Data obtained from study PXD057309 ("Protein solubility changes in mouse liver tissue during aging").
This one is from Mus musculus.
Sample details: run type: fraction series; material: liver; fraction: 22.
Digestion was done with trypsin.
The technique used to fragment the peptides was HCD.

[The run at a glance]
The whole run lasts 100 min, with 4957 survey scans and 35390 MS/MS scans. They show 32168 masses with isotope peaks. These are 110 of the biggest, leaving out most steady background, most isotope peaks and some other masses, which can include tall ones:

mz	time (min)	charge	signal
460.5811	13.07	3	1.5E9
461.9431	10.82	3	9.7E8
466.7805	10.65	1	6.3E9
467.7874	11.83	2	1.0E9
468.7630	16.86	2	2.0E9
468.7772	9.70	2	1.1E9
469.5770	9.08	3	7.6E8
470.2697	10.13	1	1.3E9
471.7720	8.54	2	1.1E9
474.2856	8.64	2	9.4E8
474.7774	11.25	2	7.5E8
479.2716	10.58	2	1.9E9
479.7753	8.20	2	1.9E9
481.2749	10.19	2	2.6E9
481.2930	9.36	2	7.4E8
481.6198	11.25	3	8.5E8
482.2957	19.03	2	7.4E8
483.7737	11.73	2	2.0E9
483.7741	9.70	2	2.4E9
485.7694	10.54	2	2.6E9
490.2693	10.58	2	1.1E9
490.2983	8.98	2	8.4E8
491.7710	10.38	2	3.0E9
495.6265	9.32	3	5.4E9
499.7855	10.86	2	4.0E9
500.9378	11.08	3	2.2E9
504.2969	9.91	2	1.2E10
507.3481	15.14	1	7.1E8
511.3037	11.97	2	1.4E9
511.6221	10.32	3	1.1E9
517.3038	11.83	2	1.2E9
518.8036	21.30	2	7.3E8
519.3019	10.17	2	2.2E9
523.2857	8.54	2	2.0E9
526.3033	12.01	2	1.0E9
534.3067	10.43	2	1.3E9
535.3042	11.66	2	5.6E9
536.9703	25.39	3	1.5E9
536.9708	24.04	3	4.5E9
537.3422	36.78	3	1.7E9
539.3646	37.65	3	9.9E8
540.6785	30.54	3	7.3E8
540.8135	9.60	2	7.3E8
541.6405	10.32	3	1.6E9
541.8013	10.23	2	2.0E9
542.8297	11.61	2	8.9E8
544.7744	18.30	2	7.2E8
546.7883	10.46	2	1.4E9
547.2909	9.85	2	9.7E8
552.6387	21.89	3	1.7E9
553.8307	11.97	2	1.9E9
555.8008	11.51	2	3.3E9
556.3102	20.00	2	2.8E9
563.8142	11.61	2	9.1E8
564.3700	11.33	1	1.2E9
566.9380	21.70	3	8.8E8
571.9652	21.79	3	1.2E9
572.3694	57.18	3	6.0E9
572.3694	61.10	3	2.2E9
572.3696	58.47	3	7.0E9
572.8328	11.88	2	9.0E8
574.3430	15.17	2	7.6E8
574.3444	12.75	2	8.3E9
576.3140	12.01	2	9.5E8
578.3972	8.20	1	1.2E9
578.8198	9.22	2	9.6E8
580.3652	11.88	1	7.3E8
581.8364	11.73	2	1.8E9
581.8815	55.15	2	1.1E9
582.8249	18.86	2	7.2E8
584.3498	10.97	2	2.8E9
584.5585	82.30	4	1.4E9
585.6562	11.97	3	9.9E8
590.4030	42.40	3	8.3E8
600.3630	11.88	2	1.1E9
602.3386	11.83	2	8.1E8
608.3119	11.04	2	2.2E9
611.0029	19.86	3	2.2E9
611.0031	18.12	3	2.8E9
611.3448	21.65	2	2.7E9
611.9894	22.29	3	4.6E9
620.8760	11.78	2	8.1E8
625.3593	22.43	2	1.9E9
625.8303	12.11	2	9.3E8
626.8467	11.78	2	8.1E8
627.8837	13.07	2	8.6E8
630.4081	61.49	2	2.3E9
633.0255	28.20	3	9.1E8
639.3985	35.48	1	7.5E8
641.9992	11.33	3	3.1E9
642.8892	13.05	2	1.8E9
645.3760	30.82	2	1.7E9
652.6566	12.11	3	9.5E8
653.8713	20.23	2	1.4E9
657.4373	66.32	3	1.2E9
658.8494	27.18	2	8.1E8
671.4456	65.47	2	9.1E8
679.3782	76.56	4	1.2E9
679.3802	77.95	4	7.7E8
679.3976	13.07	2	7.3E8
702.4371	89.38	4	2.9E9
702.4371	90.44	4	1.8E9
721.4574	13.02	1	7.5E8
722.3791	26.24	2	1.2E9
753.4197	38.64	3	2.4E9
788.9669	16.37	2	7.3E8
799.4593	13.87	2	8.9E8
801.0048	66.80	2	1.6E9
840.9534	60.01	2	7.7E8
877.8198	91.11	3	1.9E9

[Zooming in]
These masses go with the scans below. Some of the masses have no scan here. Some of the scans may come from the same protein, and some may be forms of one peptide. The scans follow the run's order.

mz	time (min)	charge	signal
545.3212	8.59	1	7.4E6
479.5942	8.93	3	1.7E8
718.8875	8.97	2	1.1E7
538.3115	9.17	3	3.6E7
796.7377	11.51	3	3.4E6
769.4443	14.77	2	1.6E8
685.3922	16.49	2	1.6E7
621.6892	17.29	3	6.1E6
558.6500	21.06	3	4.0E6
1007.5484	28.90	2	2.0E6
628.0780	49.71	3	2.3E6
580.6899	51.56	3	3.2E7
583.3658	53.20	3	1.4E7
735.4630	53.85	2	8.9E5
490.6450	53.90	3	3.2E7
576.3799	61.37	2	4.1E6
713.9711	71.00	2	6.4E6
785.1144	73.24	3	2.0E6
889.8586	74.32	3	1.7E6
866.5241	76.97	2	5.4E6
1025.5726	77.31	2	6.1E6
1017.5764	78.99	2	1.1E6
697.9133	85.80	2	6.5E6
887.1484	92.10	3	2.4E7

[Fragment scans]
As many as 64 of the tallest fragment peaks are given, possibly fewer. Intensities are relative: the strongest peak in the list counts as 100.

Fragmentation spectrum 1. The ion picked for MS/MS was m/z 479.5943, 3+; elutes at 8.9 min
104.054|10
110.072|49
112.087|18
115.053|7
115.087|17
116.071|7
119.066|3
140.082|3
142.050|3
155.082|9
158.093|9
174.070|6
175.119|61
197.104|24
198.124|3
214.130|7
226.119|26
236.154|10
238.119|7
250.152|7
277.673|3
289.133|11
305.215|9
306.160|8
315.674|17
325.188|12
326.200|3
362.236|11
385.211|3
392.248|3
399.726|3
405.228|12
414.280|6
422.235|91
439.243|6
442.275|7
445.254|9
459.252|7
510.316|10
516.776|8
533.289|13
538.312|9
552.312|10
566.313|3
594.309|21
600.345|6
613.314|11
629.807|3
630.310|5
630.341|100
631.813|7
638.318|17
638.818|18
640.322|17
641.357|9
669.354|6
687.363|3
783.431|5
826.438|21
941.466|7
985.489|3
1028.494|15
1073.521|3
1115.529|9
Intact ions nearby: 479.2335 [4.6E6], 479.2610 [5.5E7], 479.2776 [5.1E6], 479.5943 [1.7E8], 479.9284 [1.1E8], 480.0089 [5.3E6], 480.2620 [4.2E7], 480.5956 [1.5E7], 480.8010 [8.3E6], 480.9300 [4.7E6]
Hits: {"[TMTpro]-SSDGRPQVMR": "99%"}
Source protein: Tenascin XB (Tnxb, A0A5F8MPH8)
Ions assigned: 104.054 (M immonium); 112.087 (R-NH3 immonium); 158.093 (y(1)-NH3); 175.119 (y(1)); 198.124 (int PQ-CO); 214.130 (int GR); 226.119 (int PQ); 289.133 (y(2)-NH3); 305.215 (intact tag); 306.160 (y(2)); 315.674 (y(5)++); 325.188 (int PQV); 385.211 (y(6)-NH3++); 392.248 (b(1)); 405.228 (y(3)); 422.235 (y(7)++); 439.243 (int GRPQ); 516.776 (b(7)++); 533.289 (y(4)); 566.313 (b(8)++); 594.309 (b(3)); 613.314 (y(5)-NH3); 630.341 (y(5)); 826.438 (y(7)-NH3); 941.466 (y(8)-NH3); 1028.494 (y(9)-NH3)

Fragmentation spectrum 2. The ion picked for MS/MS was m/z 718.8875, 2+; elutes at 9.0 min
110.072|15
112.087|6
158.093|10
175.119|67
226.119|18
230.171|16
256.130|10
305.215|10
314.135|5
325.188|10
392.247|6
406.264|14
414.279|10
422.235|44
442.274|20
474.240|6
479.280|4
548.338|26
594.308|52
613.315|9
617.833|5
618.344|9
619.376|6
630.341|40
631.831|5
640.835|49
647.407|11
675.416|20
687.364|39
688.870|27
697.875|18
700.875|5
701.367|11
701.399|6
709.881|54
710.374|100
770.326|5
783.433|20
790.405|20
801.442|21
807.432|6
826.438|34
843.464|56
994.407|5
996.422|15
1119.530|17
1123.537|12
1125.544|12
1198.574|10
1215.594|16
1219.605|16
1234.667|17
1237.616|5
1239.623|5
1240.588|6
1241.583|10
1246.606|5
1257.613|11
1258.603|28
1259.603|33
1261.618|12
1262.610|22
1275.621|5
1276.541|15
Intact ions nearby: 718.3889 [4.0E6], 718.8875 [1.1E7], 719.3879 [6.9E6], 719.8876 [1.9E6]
Same neutral mass as scan 1, in a different charge state and at about the same time. Shared peaks include scan 1's b(1), b(3), y(1), y(5) and y(7)++.
Hits: {"[TMTpro]-SSDGRPQVMR": "95%"}
Source protein: Tenascin XB (Tnxb, A0A5F8MPH8)
Ions assigned: 112.087 (R-NH3 immonium); 158.093 (y(1)-NH3); 175.119 (y(1)); 226.119 (int PQ); 305.215 (intact tag); 325.188 (int PQV); 392.247 (b(1)); 422.235 (y(7)++); 479.280 (b(2)); 594.308 (b(3)); 613.315 (y(5)-NH3); 630.341 (y(5)); 631.831 (b(9)++); 709.881 (precursor-H2O++); 710.374 (precursor-NH3++); 790.405 (b(5)-NH3); 807.432 (b(5)); 826.438 (y(7)-NH3); 843.464 (y(7))

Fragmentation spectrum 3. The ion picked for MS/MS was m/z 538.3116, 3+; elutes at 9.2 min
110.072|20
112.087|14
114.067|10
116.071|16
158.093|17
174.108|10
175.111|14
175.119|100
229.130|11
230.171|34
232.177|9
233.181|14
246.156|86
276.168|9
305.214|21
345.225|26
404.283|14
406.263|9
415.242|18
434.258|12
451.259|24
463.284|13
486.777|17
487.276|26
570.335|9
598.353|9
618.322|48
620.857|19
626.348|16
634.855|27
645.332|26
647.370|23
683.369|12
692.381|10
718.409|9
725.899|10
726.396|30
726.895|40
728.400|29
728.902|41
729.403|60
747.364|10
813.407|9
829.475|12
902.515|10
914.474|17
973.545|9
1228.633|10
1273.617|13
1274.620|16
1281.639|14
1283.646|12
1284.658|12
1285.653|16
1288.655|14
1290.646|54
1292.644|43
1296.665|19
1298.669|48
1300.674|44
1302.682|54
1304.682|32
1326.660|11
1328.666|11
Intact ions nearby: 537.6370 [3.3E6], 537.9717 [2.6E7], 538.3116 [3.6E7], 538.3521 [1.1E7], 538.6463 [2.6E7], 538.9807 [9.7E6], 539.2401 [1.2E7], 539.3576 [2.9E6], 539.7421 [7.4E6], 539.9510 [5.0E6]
Hits: {"[TMTpro]-EK[TMTpro]EGSEVAR": "99%"}
Source protein: Vacuolar protein sorting-associated protein 53 homolog (Vps53, Q8CCB4)
Ions assigned: 112.087 (R-NH3 immonium); 158.093 (y(1)-NH3); 175.119 (y(1)); 229.130 (y(2)-NH3); 246.156 (y(2)); 305.214 (intact tag); 345.225 (y(3)); 406.263 (a(1)); 434.258 (b(1)); 570.335 (b(5)++); 618.322 (y(6)); 634.855 (b(6)++); 747.364 (y(7))

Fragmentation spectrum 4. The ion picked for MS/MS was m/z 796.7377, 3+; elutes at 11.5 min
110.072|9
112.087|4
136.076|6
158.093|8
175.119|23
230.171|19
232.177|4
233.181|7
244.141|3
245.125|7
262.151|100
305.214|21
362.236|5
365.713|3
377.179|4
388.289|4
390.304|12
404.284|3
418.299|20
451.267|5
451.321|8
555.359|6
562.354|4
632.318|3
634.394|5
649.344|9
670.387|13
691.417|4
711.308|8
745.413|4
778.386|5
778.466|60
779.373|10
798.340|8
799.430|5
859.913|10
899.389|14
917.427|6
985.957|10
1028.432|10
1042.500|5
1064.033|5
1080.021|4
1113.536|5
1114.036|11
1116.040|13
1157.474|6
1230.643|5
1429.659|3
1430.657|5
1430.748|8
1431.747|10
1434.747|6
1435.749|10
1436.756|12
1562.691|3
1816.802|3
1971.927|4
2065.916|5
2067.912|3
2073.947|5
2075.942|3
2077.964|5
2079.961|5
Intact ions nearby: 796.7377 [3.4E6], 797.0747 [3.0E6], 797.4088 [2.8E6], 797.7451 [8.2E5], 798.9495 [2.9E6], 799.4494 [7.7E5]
Hits: {"[TMTpro]-LHDEK[TMTpro]EETSGNYDSR": "99%"}
Source protein: Protein diaphanous homolog 1 (Diaph1, O08808)
Ions assigned: 110.072 (H immonium); 112.087 (R-NH3 immonium); 136.076 (Y immonium); 158.093 (y(1)-NH3); 175.119 (y(1)); 244.141 (y(2)-H2O); 245.125 (y(2)-NH3); 262.151 (y(2)); 305.214 (intact tag); 377.179 (y(3)); 390.304 (a(1)); 418.299 (b(1)); 555.359 (b(2)); 562.354 (int EK[TMTpro]); 670.387 (b(3)); 711.308 (y(6)); 745.413 (b(7)++); 798.340 (y(7)); 799.430 (b(4)); 859.913 (y(12)++); 899.389 (y(8)); 917.427 (y(13)++); 985.957 (y(14)++); 1028.432 (y(9)); 1064.033 (b(13)++); 1157.474 (y(10))

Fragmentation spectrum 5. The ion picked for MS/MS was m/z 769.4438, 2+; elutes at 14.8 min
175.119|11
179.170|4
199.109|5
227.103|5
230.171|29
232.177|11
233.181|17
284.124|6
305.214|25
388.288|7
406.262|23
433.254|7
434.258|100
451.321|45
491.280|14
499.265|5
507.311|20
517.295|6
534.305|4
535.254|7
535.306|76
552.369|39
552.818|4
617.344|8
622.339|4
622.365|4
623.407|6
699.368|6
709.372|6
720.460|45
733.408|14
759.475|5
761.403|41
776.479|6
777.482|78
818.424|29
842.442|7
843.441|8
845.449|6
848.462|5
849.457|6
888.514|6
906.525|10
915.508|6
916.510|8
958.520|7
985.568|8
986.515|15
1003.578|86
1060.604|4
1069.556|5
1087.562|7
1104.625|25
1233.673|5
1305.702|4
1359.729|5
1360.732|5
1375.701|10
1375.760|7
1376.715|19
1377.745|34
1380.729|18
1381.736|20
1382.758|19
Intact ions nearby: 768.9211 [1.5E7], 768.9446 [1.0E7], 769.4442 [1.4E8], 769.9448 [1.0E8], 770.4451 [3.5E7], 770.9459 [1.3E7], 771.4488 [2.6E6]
Hits: {"[TMTpro]-ETPEGPATK[TMTpro]": "99%"}
Source protein: Mitochondrial antiviral-signaling protein (Mavs, Q8VCF0)
Ions assigned: 199.109 (int TP); 227.103 (int PE); 284.124 (int PEG); 305.214 (intact tag); 406.262 (a(1)); 434.258 (b(1)); 451.321 (y(1)); 507.311 (a(2)); 517.295 (b(2)-H2O); 535.306 (b(2)); 552.369 (y(2)); 552.818 (y(8)++); 623.407 (y(3)); 720.460 (y(4)); 733.408 (a(4)); 759.475 (y(5)-H2O); 761.403 (b(4)); 777.482 (y(5)); 818.424 (b(5)); 888.514 (y(6)-H2O); 906.525 (y(6)); 958.520 (a(7)); 985.568 (y(7)-H2O); 986.515 (b(7)); 1003.578 (y(7)); 1069.556 (b(8)-H2O); 1087.562 (b(8)); 1104.625 (y(8))

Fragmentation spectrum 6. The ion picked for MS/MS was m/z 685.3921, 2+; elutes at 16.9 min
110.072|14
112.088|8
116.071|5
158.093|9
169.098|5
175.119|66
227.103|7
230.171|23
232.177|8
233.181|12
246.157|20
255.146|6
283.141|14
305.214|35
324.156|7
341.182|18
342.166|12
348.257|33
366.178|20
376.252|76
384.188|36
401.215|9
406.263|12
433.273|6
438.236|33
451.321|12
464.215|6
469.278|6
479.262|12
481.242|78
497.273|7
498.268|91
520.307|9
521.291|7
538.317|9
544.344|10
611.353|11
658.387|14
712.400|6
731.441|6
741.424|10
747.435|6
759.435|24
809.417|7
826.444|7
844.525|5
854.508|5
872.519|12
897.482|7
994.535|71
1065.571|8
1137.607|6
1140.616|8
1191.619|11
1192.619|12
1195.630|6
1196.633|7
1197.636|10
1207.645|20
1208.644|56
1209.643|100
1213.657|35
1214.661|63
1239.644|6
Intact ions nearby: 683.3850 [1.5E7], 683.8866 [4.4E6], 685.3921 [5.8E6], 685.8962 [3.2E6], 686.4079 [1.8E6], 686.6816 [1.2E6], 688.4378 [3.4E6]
Hits: {"[TMTpro]-APANTIPPER": "99%"}
Source protein: Mitochondrial antiviral-signaling protein (Mavs, Q8VCF0)
Ions assigned: 112.088 (R-NH3 immonium); 158.093 (y(1)-NH3); 169.098 (int PA); 175.119 (y(1)); 227.103 (int PE); 283.141 (int PAN); 305.214 (intact tag); 324.156 (int PPE); 348.257 (a(1)); 376.252 (b(1)); 384.188 (y(3)-NH3); 401.215 (y(3)); 481.242 (y(4)-NH3); 497.273 (int PANTI); 498.268 (y(4)); 544.344 (b(3)); 611.353 (y(5)); 658.387 (b(4)); 712.400 (y(6)); 731.441 (a(5)); 741.424 (b(5)-H2O); 759.435 (b(5)); 809.417 (y(7)-NH3); 826.444 (y(7)); 844.525 (a(6)); 854.508 (b(6)-H2O); 872.519 (b(6)); 897.482 (y(8)); 994.535 (y(9))

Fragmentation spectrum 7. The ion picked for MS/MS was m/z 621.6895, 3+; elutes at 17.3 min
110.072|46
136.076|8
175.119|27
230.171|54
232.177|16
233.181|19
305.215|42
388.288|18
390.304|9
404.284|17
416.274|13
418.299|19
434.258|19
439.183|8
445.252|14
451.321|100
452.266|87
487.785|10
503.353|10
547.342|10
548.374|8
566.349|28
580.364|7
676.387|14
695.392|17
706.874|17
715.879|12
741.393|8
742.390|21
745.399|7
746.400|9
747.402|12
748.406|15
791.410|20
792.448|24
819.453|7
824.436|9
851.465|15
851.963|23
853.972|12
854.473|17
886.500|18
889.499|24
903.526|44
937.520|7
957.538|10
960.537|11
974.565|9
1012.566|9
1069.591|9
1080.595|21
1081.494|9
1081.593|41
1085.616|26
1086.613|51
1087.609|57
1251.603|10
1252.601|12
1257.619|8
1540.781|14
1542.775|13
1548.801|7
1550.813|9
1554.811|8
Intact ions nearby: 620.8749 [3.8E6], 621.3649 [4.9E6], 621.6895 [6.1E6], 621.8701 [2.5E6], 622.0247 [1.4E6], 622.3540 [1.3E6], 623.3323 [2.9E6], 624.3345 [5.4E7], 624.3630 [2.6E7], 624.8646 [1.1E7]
Hits: {"[TMTpro]-VVREDAPPEDK[TMTpro]": "99%"}
Source protein: Phosphatidate cytidylyltransferase 2 (Cds2, Q99L43)
Ions assigned: 305.215 (intact tag); 404.284 (b(1)); 439.183 (int PPED); 445.252 (y(5)++); 451.321 (y(1)); 452.266 (b(5)++); 487.785 (b(6)++); 503.353 (b(2)); 566.349 (y(2)); 695.392 (y(3)); 706.874 (b(10)++); 792.448 (y(4)); 886.500 (b(5)-NH3); 889.499 (y(5)); 903.526 (b(5)); 957.538 (b(6)-NH3); 960.537 (y(6)); 974.565 (b(6))

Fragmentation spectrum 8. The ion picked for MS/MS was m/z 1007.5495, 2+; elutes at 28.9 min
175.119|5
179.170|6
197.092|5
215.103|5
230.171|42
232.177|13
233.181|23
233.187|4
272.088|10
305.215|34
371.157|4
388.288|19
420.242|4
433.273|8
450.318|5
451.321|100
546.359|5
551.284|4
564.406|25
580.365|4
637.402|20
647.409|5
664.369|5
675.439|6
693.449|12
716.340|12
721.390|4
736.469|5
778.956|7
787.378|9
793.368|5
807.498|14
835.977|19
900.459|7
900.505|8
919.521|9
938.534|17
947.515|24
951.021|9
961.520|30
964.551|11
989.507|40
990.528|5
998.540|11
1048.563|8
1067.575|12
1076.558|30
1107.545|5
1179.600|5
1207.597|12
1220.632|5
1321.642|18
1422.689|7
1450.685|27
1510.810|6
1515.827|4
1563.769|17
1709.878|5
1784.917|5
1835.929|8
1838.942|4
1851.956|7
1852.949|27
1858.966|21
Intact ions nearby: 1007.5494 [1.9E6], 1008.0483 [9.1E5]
Hits: {"[Acetyl]-ATEGGGK[TMTpro]EMNEIK[TMTpro]": "99%"}
Source protein: WD repeat-containing protein 20 (Wdr20, Q3UWE6)
Ions assigned: 197.092 (b(2)-H2O); 215.103 (b(2)); 305.215 (intact tag); 451.321 (y(1)); 564.406 (y(2)); 675.439 (y(3)-H2O); 693.449 (y(3)); 778.956 (y(8)++); 807.498 (y(4)); 835.977 (y(10)++); 900.505 (y(11)++); 919.521 (a(7)); 938.534 (y(5)); 947.515 (b(7)); 951.021 (y(12)++); 998.540 (precursor-H2O++); 1048.563 (a(8)); 1067.575 (y(6)); 1076.558 (b(8)); 1179.600 (a(9)); 1207.597 (b(9)); 1321.642 (b(10)); 1422.689 (a(11)); 1450.685 (b(11)); 1563.769 (b(12))

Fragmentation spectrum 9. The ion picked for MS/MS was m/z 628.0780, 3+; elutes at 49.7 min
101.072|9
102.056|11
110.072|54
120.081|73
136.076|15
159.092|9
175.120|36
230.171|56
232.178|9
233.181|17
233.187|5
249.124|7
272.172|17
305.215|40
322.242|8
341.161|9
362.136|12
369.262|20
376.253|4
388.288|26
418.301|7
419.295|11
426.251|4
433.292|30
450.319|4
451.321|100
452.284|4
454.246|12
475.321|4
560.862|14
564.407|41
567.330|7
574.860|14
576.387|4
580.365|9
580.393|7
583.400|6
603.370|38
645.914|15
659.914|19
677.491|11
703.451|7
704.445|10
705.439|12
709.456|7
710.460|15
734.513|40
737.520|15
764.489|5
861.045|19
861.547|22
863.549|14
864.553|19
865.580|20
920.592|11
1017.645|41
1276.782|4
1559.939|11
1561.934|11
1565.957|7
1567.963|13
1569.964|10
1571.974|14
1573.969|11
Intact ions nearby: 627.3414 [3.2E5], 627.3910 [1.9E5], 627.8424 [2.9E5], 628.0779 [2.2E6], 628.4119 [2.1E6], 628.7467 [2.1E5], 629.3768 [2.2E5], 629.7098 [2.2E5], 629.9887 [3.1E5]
Hits: {"[TMTpro]-K[TMTpro]QPWGLIK[TMTpro]": "99%"}
Source protein: Protein Aster-C (Gramd1c, Q8CI52)
Ions assigned: 101.072 (Q immonium); 159.092 (W immonium); 305.215 (intact tag); 341.161 (int PWG); 369.262 (b(1)++); 433.292 (b(2)++); 451.321 (y(1)); 452.284 (y(5)-NH3++); 454.246 (int PWGL); 564.407 (y(2)); 567.330 (int PWGLI); 574.860 (b(4)++); 603.370 (b(5)++); 659.914 (b(6)++); 677.491 (y(3)); 734.513 (y(4)); 737.520 (b(1)); 865.580 (b(2)); 920.592 (y(5)); 1017.645 (y(6))

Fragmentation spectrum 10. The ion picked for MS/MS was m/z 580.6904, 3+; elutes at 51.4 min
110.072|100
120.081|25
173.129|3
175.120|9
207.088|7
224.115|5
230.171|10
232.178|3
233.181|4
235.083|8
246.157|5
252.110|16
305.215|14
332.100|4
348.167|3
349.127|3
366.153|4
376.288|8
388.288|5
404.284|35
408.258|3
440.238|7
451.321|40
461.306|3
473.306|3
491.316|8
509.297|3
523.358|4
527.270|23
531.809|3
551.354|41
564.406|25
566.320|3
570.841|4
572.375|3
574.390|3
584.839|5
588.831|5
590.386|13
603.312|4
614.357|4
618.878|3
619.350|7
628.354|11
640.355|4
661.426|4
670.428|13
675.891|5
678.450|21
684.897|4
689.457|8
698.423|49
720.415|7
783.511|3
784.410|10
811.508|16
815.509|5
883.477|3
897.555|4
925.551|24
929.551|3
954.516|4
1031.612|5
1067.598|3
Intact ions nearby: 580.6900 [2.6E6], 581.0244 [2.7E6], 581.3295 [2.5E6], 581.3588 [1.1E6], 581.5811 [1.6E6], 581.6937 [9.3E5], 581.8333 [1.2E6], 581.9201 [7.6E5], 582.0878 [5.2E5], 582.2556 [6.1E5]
Hits: {"[TMTpro]-VFFINHNIK[TMTpro]": "99%"}
Source protein: E3 ubiquitin-protein ligase NEDD4 (Nedd4, P46935)
Ions assigned: 110.072 (H immonium); 120.081 (F immonium); 224.115 (int NH-CO); 252.110 (int NH); 305.215 (intact tag); 366.153 (int NHN); 376.288 (a(1)); 404.284 (b(1)); 408.258 (y(4)++); 451.321 (y(1)); 523.358 (a(2)); 531.809 (b(6)++); 551.354 (b(2)); 564.406 (y(2)); 588.831 (b(7)++); 661.426 (y(3)-NH3); 670.428 (a(3)); 678.450 (y(3)); 698.423 (b(3)); 783.511 (a(4)); 811.508 (b(4)); 815.509 (y(4)); 897.555 (a(5)); 925.551 (b(5)); 929.551 (y(5))

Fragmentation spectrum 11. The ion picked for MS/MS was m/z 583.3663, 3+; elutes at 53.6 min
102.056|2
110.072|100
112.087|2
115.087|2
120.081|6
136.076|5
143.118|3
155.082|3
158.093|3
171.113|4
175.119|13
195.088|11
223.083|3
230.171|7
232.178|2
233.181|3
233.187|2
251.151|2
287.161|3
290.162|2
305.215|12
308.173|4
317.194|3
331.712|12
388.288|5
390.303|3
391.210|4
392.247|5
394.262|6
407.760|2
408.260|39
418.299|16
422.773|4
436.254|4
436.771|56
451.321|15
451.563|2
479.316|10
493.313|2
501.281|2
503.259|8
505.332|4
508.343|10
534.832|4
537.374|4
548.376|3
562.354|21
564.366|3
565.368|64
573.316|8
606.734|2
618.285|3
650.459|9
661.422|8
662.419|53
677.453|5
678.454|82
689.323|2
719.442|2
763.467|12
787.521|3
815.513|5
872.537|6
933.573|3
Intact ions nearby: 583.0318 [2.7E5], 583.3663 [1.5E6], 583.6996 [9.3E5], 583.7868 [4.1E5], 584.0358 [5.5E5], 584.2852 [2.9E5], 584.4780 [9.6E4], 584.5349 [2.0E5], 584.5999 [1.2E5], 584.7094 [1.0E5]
Hits: {"[TMTpro]-LFLHGITPGGK[TMTpro]": "99%"}
Source protein: Tenascin XB (Tnxb, A0A5F8MPH8)
Ions assigned: 110.072 (H immonium); 120.081 (F immonium); 143.118 (int GI-CO); 155.082 (int PG); 171.113 (int GI); 195.088 (int HG); 251.151 (int LH); 305.215 (intact tag); 308.173 (int LHG); 331.712 (y(4)++); 390.303 (a(1)); 408.260 (b(4)++); 418.299 (b(1)); 436.771 (b(5)++); 451.321 (y(1)); 493.313 (b(6)++); 508.343 (y(2)); 534.832 (b(7)-H2O++); 537.374 (a(2)); 565.368 (b(2)); 650.459 (a(3)); 662.419 (y(4)); 678.454 (b(3)); 763.467 (y(5)); 787.521 (a(4)); 815.513 (b(4)); 872.537 (b(5)); 933.573 (y(7))

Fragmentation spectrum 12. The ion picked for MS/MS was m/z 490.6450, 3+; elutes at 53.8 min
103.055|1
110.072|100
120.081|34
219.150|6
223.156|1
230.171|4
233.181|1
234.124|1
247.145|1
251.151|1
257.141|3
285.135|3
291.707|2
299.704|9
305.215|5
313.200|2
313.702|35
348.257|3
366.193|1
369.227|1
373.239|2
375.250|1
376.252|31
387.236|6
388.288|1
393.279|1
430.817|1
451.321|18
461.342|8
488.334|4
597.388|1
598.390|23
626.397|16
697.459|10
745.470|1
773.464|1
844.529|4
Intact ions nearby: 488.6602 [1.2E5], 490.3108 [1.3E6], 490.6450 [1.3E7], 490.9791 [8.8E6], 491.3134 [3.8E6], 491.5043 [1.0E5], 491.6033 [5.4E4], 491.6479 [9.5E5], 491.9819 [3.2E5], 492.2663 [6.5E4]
Hits: {"[TMTpro]-ALHFVFK[TMTpro]": "99%"}
Source protein: Glyoxalase domain-containing protein 4 (Glod4, Q9CPV4)
Ions assigned: 110.072 (H immonium); 120.081 (F immonium); 219.150 (int FV-CO); 223.156 (int LH-CO); 247.145 (int FV); 251.151 (int LH); 257.141 (int HF-CO); 285.135 (int HF); 305.215 (intact tag); 313.702 (b(3)++); 348.257 (a(1)); 376.252 (b(1)); 387.236 (b(4)++); 451.321 (y(1)); 461.342 (a(2)); 598.390 (y(2)); 626.397 (b(3)); 697.459 (y(3)); 745.470 (a(4)); 773.464 (b(4)); 844.529 (y(4))

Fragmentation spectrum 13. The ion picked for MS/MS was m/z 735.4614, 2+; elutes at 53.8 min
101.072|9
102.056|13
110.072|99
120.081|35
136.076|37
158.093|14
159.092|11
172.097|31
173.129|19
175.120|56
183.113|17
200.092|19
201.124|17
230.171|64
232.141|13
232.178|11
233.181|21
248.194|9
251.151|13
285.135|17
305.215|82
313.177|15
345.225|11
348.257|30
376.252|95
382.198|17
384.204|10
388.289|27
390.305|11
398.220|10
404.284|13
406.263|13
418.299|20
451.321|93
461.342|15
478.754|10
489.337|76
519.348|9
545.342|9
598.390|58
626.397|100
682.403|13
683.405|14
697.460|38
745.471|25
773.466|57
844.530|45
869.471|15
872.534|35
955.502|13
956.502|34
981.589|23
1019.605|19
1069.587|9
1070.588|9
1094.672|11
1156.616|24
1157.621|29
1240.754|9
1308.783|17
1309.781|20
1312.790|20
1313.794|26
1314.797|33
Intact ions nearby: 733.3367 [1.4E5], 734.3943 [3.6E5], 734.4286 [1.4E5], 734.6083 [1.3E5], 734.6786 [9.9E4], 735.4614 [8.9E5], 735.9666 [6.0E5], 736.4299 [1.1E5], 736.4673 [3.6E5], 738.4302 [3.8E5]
Same neutral mass as scan 12, in a different charge state and at about the same time. Recurring here: that scan's b(1), b(3), b(4), y(1), y(2), y(3) and y(4).
Hits: {"[TMTpro]-ALHFVFK[TMTpro]": "99%"}
Source protein: Glyoxalase domain-containing protein 4 (Glod4, Q9CPV4)
Ions assigned: 110.072 (H immonium); 120.081 (F immonium); 251.151 (int LH); 285.135 (int HF); 305.215 (intact tag); 348.257 (a(1)); 376.252 (b(1)); 384.204 (int HFV); 398.220 (int LHF); 451.321 (y(1)); 461.342 (a(2)); 489.337 (b(2)); 598.390 (y(2)); 626.397 (b(3)); 697.460 (y(3)); 745.471 (a(4)); 773.466 (b(4)); 844.530 (y(4)); 872.534 (b(5)); 981.589 (y(5)); 1019.605 (b(6)); 1094.672 (y(6))

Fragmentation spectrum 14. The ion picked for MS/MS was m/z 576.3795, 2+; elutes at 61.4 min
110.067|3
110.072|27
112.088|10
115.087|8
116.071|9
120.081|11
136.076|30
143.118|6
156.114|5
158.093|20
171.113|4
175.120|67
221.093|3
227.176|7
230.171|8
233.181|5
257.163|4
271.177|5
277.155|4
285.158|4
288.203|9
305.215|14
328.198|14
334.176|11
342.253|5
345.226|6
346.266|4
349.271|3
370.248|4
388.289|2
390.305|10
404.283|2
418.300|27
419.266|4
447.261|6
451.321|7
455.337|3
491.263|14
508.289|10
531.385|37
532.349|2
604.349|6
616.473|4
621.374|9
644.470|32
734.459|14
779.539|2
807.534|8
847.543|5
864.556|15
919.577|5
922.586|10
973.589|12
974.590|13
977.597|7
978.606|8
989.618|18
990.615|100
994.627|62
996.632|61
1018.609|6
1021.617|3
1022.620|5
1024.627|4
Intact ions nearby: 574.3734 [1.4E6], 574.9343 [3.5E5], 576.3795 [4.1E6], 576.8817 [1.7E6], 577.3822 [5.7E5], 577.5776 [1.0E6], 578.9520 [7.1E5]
Hits: {"[TMTpro]-LLLYGLR": "99%"}
Source protein: Tenascin XB (Tnxb, A0A5F8MPH8)
Ions assigned: 112.088 (R-NH3 immonium); 136.076 (Y immonium); 158.093 (y(1)-NH3); 175.120 (y(1)); 271.177 (y(2)-NH3); 288.203 (y(2)); 305.215 (intact tag); 328.198 (y(3)-NH3); 334.176 (int LYG); 345.226 (y(3)); 390.305 (a(1)); 418.300 (b(1)); 447.261 (int LLYG); 491.263 (y(4)-NH3); 508.289 (y(4)); 531.385 (b(2)); 604.349 (y(5)-NH3); 616.473 (a(3)); 621.374 (y(5)); 644.470 (b(3)); 734.459 (y(6)); 779.539 (a(4)); 807.534 (b(4)); 864.556 (b(5))

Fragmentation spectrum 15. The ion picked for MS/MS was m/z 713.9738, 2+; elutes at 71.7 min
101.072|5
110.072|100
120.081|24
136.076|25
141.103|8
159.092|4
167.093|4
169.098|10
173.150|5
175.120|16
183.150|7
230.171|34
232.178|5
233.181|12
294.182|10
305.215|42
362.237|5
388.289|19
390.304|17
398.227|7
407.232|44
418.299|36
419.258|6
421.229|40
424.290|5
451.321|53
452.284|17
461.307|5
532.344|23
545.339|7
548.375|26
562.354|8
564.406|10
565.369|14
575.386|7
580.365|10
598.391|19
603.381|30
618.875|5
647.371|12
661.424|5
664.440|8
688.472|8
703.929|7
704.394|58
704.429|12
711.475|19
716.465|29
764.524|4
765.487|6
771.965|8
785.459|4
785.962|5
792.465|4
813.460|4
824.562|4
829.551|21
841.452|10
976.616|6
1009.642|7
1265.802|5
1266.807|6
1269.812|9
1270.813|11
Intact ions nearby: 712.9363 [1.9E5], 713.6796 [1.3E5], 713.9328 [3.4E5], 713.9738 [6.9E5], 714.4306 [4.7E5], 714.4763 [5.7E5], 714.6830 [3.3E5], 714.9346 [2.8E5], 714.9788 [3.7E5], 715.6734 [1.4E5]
Hits: {"[TMTpro]-LNAILFK[TMTpro]": "99%"}
Source protein: Protein diaphanous homolog 1 (Diaph1, O08808)
Ions assigned: 120.081 (F immonium); 305.215 (intact tag); 390.304 (a(1)); 418.299 (b(1)); 451.321 (y(1)); 532.344 (b(2)); 575.386 (a(3)); 598.391 (y(2)); 603.381 (b(3)); 688.472 (a(4)); 711.475 (y(3)); 716.465 (b(4)); 824.562 (y(4)); 829.551 (b(5)); 976.616 (b(6)); 1009.642 (y(6))

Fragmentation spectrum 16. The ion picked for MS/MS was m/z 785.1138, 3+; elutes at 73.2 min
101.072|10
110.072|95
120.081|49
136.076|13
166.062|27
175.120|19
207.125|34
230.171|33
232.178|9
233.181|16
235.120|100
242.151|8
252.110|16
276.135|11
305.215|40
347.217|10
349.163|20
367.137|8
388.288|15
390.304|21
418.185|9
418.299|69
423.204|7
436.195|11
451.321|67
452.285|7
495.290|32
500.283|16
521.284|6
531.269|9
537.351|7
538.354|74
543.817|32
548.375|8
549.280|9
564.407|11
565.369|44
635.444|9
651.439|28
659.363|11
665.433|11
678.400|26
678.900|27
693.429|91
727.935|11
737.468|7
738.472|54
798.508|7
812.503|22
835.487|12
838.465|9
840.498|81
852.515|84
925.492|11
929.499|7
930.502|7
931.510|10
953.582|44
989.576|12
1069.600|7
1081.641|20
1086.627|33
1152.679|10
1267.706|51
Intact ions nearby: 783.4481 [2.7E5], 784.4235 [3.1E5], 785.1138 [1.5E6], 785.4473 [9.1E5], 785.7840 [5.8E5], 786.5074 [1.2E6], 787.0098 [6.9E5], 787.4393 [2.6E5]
Hits: {"[TMTpro]-LFQFLQADPHNSLSK[TMTpro]": "99%"}
Source protein: Enhancer of mRNA-decapping protein 4 (Edc4, Q3UJB9)
Ions assigned: 101.072 (Q immonium); 110.072 (H immonium); 120.081 (F immonium); 207.125 (int PH-CO); 235.120 (int PH); 242.151 (int LQ); 252.110 (int HN); 276.135 (int FQ); 305.215 (intact tag); 349.163 (int PHN); 390.304 (a(1)); 418.299 (b(1)); 423.204 (int FQF); 436.195 (int PHNS); 451.321 (y(1)); 495.290 (y(6)++); 538.354 (y(2)); 543.817 (y(7)++); 549.280 (int PHNSL); 565.369 (b(2)); 651.439 (y(3)); 665.433 (a(3)); 693.429 (b(3)); 738.472 (y(4)); 812.503 (a(4)); 835.487 (y(5)-NH3); 840.498 (b(4)); 852.515 (y(5)); 953.582 (b(5)); 989.576 (y(6)); 1069.600 (y(7)-NH3); 1081.641 (b(6)); 1086.627 (y(7)); 1152.679 (b(7)); 1267.706 (b(8))

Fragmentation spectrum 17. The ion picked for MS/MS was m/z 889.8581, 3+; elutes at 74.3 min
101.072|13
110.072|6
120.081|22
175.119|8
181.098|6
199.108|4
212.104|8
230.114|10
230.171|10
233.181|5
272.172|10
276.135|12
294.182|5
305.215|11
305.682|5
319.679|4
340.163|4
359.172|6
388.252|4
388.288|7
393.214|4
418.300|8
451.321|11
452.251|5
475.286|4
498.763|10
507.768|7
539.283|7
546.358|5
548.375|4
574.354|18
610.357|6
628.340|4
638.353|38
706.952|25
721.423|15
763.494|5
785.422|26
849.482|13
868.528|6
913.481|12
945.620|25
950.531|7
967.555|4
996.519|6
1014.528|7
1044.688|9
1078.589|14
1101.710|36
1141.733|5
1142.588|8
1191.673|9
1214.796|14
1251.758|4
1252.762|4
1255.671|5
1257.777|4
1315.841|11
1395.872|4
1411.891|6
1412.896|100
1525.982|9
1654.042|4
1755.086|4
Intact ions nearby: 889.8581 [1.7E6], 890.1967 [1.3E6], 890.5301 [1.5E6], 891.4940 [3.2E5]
Hits: {"[TMTpro]-M[Oxidation]SVFQTQLPTLGVGALK[TMTpro]PR": "99%"}
Source protein: Protein transport protein Sec24A (Sec24a, Q3U2P1)
Ions assigned: 101.072 (Q immonium); 120.081 (F immonium); 175.119 (y(1)); 181.098 (int PT-H2O); 199.108 (int PT); 212.104 (int QT-H2O); 230.114 (int QT); 272.172 (y(2)); 276.135 (int FQ); 305.215 (intact tag); 452.251 (b(1)); 475.286 (b(2)-CH4SO); 539.283 (b(2)); 574.354 (b(3)-CH4SO); 610.357 (a(3)); 638.353 (b(3)); 706.952 (y(11)++); 721.423 (b(4)-CH4SO); 763.494 (y(12)++); 785.422 (b(4)); 849.482 (b(5)-CH4SO); 868.528 (precursor-CH4SO+++); 913.481 (b(5)); 945.620 (y(6)); 950.531 (b(6)-CH4SO); 996.519 (b(6)-H2O); 1014.528 (b(6)); 1044.688 (y(7)); 1078.589 (b(7)-CH4SO); 1101.710 (y(8)); 1142.588 (b(7)); 1191.673 (b(8)-CH4SO); 1214.796 (y(9)); 1255.671 (b(8)); 1315.841 (y(10)); 1395.872 (y(11)-NH3); 1412.896 (y(11)); 1525.982 (y(12)); 1654.042 (y(13)); 1755.086 (y(14))

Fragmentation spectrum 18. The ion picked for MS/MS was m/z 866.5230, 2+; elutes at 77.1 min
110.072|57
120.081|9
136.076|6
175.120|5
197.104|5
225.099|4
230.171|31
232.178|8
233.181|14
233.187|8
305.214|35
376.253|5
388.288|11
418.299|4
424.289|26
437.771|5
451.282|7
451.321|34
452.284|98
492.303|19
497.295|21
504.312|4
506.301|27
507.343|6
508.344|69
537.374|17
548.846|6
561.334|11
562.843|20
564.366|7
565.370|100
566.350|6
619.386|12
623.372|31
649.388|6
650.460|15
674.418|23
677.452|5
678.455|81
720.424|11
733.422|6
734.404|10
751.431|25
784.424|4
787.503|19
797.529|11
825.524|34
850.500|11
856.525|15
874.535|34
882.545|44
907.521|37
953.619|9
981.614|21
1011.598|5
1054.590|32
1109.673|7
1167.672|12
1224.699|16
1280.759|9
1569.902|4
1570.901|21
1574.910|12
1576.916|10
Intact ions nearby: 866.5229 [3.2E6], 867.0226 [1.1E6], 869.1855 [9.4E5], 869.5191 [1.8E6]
Hits: {"[TMTpro]-FLLFGVQDGK[TMTpro]": "99%"}
Source protein: Tenascin XB (Tnxb, A0A5F8MPH8)
Ions assigned: 120.081 (F immonium); 305.214 (intact tag); 424.289 (a(1)); 451.321 (y(1)); 452.284 (b(1)); 508.344 (y(2)); 537.374 (a(2)); 565.370 (b(2)); 623.372 (y(3)); 650.460 (a(3)); 678.455 (b(3)); 733.422 (y(4)-H2O); 734.404 (y(4)-NH3); 751.431 (y(4)); 797.529 (a(4)); 825.524 (b(4)); 850.500 (y(5)); 882.545 (b(5)); 907.521 (y(6)); 953.619 (a(6)); 981.614 (b(6)); 1054.590 (y(7)); 1109.673 (b(7)); 1167.672 (y(8)); 1224.699 (b(8)); 1280.759 (y(9))
Probably mixed in: [TMTpro]-AQGLISHIIYAQTLAM[Oxidation]DK[TMTpro] [z=3] - 504.312 (b(2)); 561.334 (b(3)); 566.350 (y(2)); 674.418 (b(4)); 784.424 (y(4)); 787.503 (b(5)); 874.535 (b(6)); 1011.598 (b(7))

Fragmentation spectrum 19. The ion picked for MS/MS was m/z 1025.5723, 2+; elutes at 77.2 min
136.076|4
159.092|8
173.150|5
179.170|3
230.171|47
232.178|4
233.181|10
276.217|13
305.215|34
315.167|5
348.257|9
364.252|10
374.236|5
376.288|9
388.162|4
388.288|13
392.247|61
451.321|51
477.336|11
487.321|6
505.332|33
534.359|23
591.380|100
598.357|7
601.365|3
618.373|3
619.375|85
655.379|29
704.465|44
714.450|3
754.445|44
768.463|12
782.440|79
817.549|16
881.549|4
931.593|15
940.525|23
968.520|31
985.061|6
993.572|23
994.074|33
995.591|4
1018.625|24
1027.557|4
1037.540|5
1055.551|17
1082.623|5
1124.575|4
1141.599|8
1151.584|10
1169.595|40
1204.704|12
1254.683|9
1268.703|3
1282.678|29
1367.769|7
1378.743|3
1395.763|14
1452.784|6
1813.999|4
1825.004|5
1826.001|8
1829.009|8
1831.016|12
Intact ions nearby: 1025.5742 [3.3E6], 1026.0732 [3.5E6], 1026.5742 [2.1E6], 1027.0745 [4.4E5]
Hits: {"[TMTpro]-SLNYWSNLLGM[Oxidation]K[TMTpro]": "99%"}
Source protein: Glyoxalase domain-containing protein 4 (Glod4, Q9CPV4)
Ions assigned: 136.076 (Y immonium); 159.092 (W immonium); 305.215 (intact tag); 315.167 (int SNL); 364.252 (a(1)); 388.162 (int WSN); 392.247 (b(1)); 451.321 (y(1)); 477.336 (a(2)); 487.321 (b(2)-H2O); 505.332 (b(2)); 534.359 (y(2)-CH4SO); 591.380 (a(3)); 598.357 (y(2)); 601.365 (b(3)-H2O); 619.375 (b(3)); 655.379 (y(3)); 704.465 (y(4)-CH4SO); 754.445 (a(4)); 768.463 (y(4)); 782.440 (b(4)); 817.549 (y(5)-CH4SO); 881.549 (y(5)); 931.593 (y(6)-CH4SO); 940.525 (a(5)); 968.520 (b(5)); 993.572 (precursor-CH4SO++); 994.074 (precursor-CH4SO++ M+1); 995.591 (y(6)); 1018.625 (y(7)-CH4SO); 1027.557 (a(6)); 1037.540 (b(6)-H2O); 1055.551 (b(6)); 1082.623 (y(7)); 1141.599 (a(7)); 1151.584 (b(7)-H2O); 1169.595 (b(7)); 1204.704 (y(8)-CH4SO); 1254.683 (a(8)); 1268.703 (y(8)); 1282.678 (b(8)); 1367.769 (a(9)); 1378.743 (b(9)-NH3); 1395.763 (b(9)); 1452.784 (b(10))

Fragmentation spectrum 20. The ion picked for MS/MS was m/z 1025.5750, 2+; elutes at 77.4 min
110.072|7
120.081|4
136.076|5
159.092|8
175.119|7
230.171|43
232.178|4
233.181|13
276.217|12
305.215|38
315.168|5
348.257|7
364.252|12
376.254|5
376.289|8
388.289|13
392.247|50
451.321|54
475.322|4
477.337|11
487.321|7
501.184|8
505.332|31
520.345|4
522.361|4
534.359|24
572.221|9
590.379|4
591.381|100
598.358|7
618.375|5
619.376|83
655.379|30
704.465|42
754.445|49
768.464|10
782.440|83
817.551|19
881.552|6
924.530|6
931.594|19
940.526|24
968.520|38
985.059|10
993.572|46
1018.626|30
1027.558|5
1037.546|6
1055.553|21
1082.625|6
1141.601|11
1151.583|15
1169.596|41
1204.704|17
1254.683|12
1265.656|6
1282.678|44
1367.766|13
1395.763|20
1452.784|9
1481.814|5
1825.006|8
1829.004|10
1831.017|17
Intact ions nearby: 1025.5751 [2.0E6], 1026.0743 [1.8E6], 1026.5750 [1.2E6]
The same precursor as scan 19 and at about the same time. Recurring here: scan 19's b(9), b(10), y(1), y(2), y(3), y(4), y(5) and y(7).
Hits: {"[TMTpro]-SLNYWSNLLGM[Oxidation]K[TMTpro]": "99%"}
Source protein: Glyoxalase domain-containing protein 4 (Glod4, Q9CPV4)
Ions assigned: 136.076 (Y immonium); 159.092 (W immonium); 305.215 (intact tag); 315.168 (int SNL); 364.252 (a(1)); 392.247 (b(1)); 451.321 (y(1)); 477.337 (a(2)); 487.321 (b(2)-H2O); 505.332 (b(2)); 534.359 (y(2)-CH4SO); 591.381 (a(3)); 598.358 (y(2)); 619.376 (b(3)); 655.379 (y(3)); 704.465 (y(4)-CH4SO); 754.445 (a(4)); 768.464 (y(4)); 782.440 (b(4)); 817.551 (y(5)-CH4SO); 881.552 (y(5)); 931.594 (y(6)-CH4SO); 940.526 (a(5)); 968.520 (b(5)); 993.572 (precursor-CH4SO++); 1018.626 (y(7)-CH4SO); 1027.558 (a(6)); 1037.546 (b(6)-H2O); 1055.553 (b(6)); 1082.625 (y(7)); 1141.601 (a(7)); 1151.583 (b(7)-H2O); 1169.596 (b(7)); 1204.704 (y(8)-CH4SO); 1254.683 (a(8)); 1265.656 (b(8)-NH3); 1282.678 (b(8)); 1367.766 (a(9)); 1395.763 (b(9)); 1452.784 (b(10)); 1481.814 (y(10)-CH4SO)

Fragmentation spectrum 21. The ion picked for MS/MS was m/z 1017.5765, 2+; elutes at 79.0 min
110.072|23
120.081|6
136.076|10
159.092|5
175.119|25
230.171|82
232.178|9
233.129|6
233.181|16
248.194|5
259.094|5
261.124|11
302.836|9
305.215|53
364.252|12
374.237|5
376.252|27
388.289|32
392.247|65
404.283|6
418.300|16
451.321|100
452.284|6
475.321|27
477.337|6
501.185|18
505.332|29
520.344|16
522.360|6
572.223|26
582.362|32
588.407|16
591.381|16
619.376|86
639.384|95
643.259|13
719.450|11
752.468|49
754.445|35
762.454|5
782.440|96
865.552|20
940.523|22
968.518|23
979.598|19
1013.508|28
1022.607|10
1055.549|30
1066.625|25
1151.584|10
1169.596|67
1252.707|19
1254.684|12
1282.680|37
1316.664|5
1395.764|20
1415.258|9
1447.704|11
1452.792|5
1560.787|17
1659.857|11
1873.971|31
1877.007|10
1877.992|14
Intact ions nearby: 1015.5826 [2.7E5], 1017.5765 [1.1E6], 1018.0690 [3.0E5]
Against scan 19, this peptide measures about 15.99 Da lighter. The peaks in common include that scan's b(4), b(5), b(6), b(7), b(8), b(9), b(10) and y(1). Shifted by that mass: scan 19's y(2) to 582.362, y(3) to 639.384, y(4) to 752.468, y(5) to 865.552, y(6) to 979.598.
Hits: {"[TMTpro]-SLNYWSNLLGMK[TMTpro]": "99%"}
Source protein: Glyoxalase domain-containing protein 4 (Glod4, Q9CPV4)
Ions assigned: 136.076 (Y immonium); 159.092 (W immonium); 305.215 (intact tag); 364.252 (a(1)); 392.247 (b(1)); 451.321 (y(1)); 477.337 (a(2)); 505.332 (b(2)); 582.362 (y(2)); 591.381 (a(3)); 619.376 (b(3)); 639.384 (y(3)); 752.468 (y(4)); 754.445 (a(4)); 782.440 (b(4)); 865.552 (y(5)); 940.523 (a(5)); 968.518 (b(5)); 979.598 (y(6)); 1055.549 (b(6)); 1066.625 (y(7)); 1151.584 (b(7)-H2O); 1169.596 (b(7)); 1252.707 (y(8)); 1254.684 (a(8)); 1282.680 (b(8)); 1395.764 (b(9)); 1452.792 (b(10))
Probably mixed in: [TMTpro]-AVIMFGVPYVYTQSR [z=2] - 175.119 (y(1)); 475.321 (b(2)); 588.407 (b(3)); 719.450 (b(4)); 1013.508 (y(8)); 1022.607 (b(7)); 1316.664 (y(11)); 1447.704 (y(12)); 1560.787 (y(13)); 1659.857 (y(14))

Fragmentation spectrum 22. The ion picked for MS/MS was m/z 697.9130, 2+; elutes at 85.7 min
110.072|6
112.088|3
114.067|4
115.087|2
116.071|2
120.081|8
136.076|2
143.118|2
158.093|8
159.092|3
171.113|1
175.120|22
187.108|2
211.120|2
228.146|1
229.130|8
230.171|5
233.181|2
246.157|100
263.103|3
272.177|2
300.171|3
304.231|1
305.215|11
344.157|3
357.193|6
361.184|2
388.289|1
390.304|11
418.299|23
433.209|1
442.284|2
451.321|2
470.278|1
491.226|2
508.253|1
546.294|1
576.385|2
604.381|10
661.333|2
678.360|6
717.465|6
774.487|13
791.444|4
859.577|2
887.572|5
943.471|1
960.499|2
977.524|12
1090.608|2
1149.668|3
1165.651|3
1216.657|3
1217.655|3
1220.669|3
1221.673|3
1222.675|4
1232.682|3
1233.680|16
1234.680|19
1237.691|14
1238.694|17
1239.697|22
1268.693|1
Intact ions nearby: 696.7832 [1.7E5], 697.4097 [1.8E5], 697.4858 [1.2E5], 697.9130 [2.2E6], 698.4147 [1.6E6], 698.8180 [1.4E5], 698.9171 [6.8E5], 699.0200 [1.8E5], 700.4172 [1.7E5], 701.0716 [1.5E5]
Hits: {"[TMTpro]-IWLGLFDAR": "99%"}
Source protein: Arf-GAP domain and FG repeat-containing protein 2 (Agfg2, Q80WC7)
Ions assigned: 112.088 (R-NH3 immonium); 120.081 (F immonium); 143.118 (int LG-CO); 158.093 (y(1)-NH3); 159.092 (W immonium); 171.113 (int LG); 175.120 (y(1)); 228.146 (y(2)-H2O); 229.130 (y(2)-NH3); 246.157 (y(2)); 263.103 (int FD); 272.177 (int WL-CO); 300.171 (int WL); 305.215 (intact tag); 344.157 (y(3)-NH3); 357.193 (int WLG); 361.184 (y(3)); 390.304 (a(1)); 418.299 (b(1)); 433.209 (int GLFD); 470.278 (int WLGL); 491.226 (y(4)-NH3); 508.253 (y(4)); 576.385 (a(2)); 604.381 (b(2)); 661.333 (y(6)-NH3); 678.360 (y(6)); 717.465 (b(3)); 774.487 (b(4)); 791.444 (y(7)); 859.577 (a(5)); 887.572 (b(5)); 960.499 (y(8)-NH3); 977.524 (y(8)); 1149.668 (b(7))

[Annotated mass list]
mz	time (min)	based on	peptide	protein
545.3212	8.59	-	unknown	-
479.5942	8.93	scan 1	[TMTpro]-SSDGRPQVMR	Tnxb
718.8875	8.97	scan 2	[TMTpro]-SSDGRPQVMR	Tnxb
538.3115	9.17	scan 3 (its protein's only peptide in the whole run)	[TMTpro]-EK[TMTpro]EGSEVAR	Vps53 (rests on one peptide)
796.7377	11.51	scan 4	[TMTpro]-LHDEK[TMTpro]EETSGNYDSR	Diaph1
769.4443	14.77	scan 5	[TMTpro]-ETPEGPATK[TMTpro]	Mavs
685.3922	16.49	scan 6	[TMTpro]-APANTIPPER	Mavs
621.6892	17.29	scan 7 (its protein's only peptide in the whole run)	[TMTpro]-VVREDAPPEDK[TMTpro]	Cds2 (rests on one peptide)
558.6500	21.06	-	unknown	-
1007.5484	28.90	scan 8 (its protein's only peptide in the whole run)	[Acetyl]-ATEGGGK[TMTpro]EMNEIK[TMTpro]	Wdr20 (rests on one peptide)
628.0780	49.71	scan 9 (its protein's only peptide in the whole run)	[TMTpro]-K[TMTpro]QPWGLIK[TMTpro]	Gramd1c (rests on one peptide)
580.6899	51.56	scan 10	[TMTpro]-VFFINHNIK[TMTpro]	Nedd4
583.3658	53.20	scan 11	[TMTpro]-LFLHGITPGGK[TMTpro]	Tnxb
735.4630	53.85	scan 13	[TMTpro]-ALHFVFK[TMTpro]	Glod4
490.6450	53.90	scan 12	[TMTpro]-ALHFVFK[TMTpro]	Glod4
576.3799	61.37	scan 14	[TMTpro]-LLLYGLR	Tnxb
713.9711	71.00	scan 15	[TMTpro]-LNAILFK[TMTpro]	Diaph1
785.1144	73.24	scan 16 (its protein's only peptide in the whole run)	[TMTpro]-LFQFLQADPHNSLSK[TMTpro]	Edc4 (rests on one peptide)
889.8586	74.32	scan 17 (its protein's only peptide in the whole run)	[TMTpro]-M[Oxidation]SVFQTQLPTLGVGALK[TMTpro]PR	Sec24a (rests on one peptide)
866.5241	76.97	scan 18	[TMTpro]-FLLFGVQDGK[TMTpro]	Tnxb
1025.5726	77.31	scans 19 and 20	[TMTpro]-SLNYWSNLLGM[Oxidation]K[TMTpro]	Glod4
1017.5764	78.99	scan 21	[TMTpro]-SLNYWSNLLGMK[TMTpro]	Glod4
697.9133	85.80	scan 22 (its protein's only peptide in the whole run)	[TMTpro]-IWLGLFDAR	Agfg2 (rests on one peptide)
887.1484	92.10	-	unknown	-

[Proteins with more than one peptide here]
- Scans 1, 2, 11, 14 and 18: 4 peptides of Tenascin XB (Tnxb, A0A5F8MPH8). These scans cover residues 1257-1267, 1739-1748, 1966-1975 and 2159-2165 of its 4356 residues.
- Scans 4 and 15: 2 peptides of Protein diaphanous homolog 1 (Diaph1, O08808). These scans cover residues 189-203 and 920-926 of its 1255 residues.
- Scans 5 and 6: 2 peptides of Mitochondrial antiviral-signaling protein (Mavs, Q8VCF0). These scans cover residues 347-356 and 363-371 of its 503 residues.
- Scans 12, 13, 19, 20 and 21: 2 peptides of Glyoxalase domain-containing protein 4 (Glod4, Q9CPV4). These scans cover residues 6-12 and 151-162 of its 298 residues.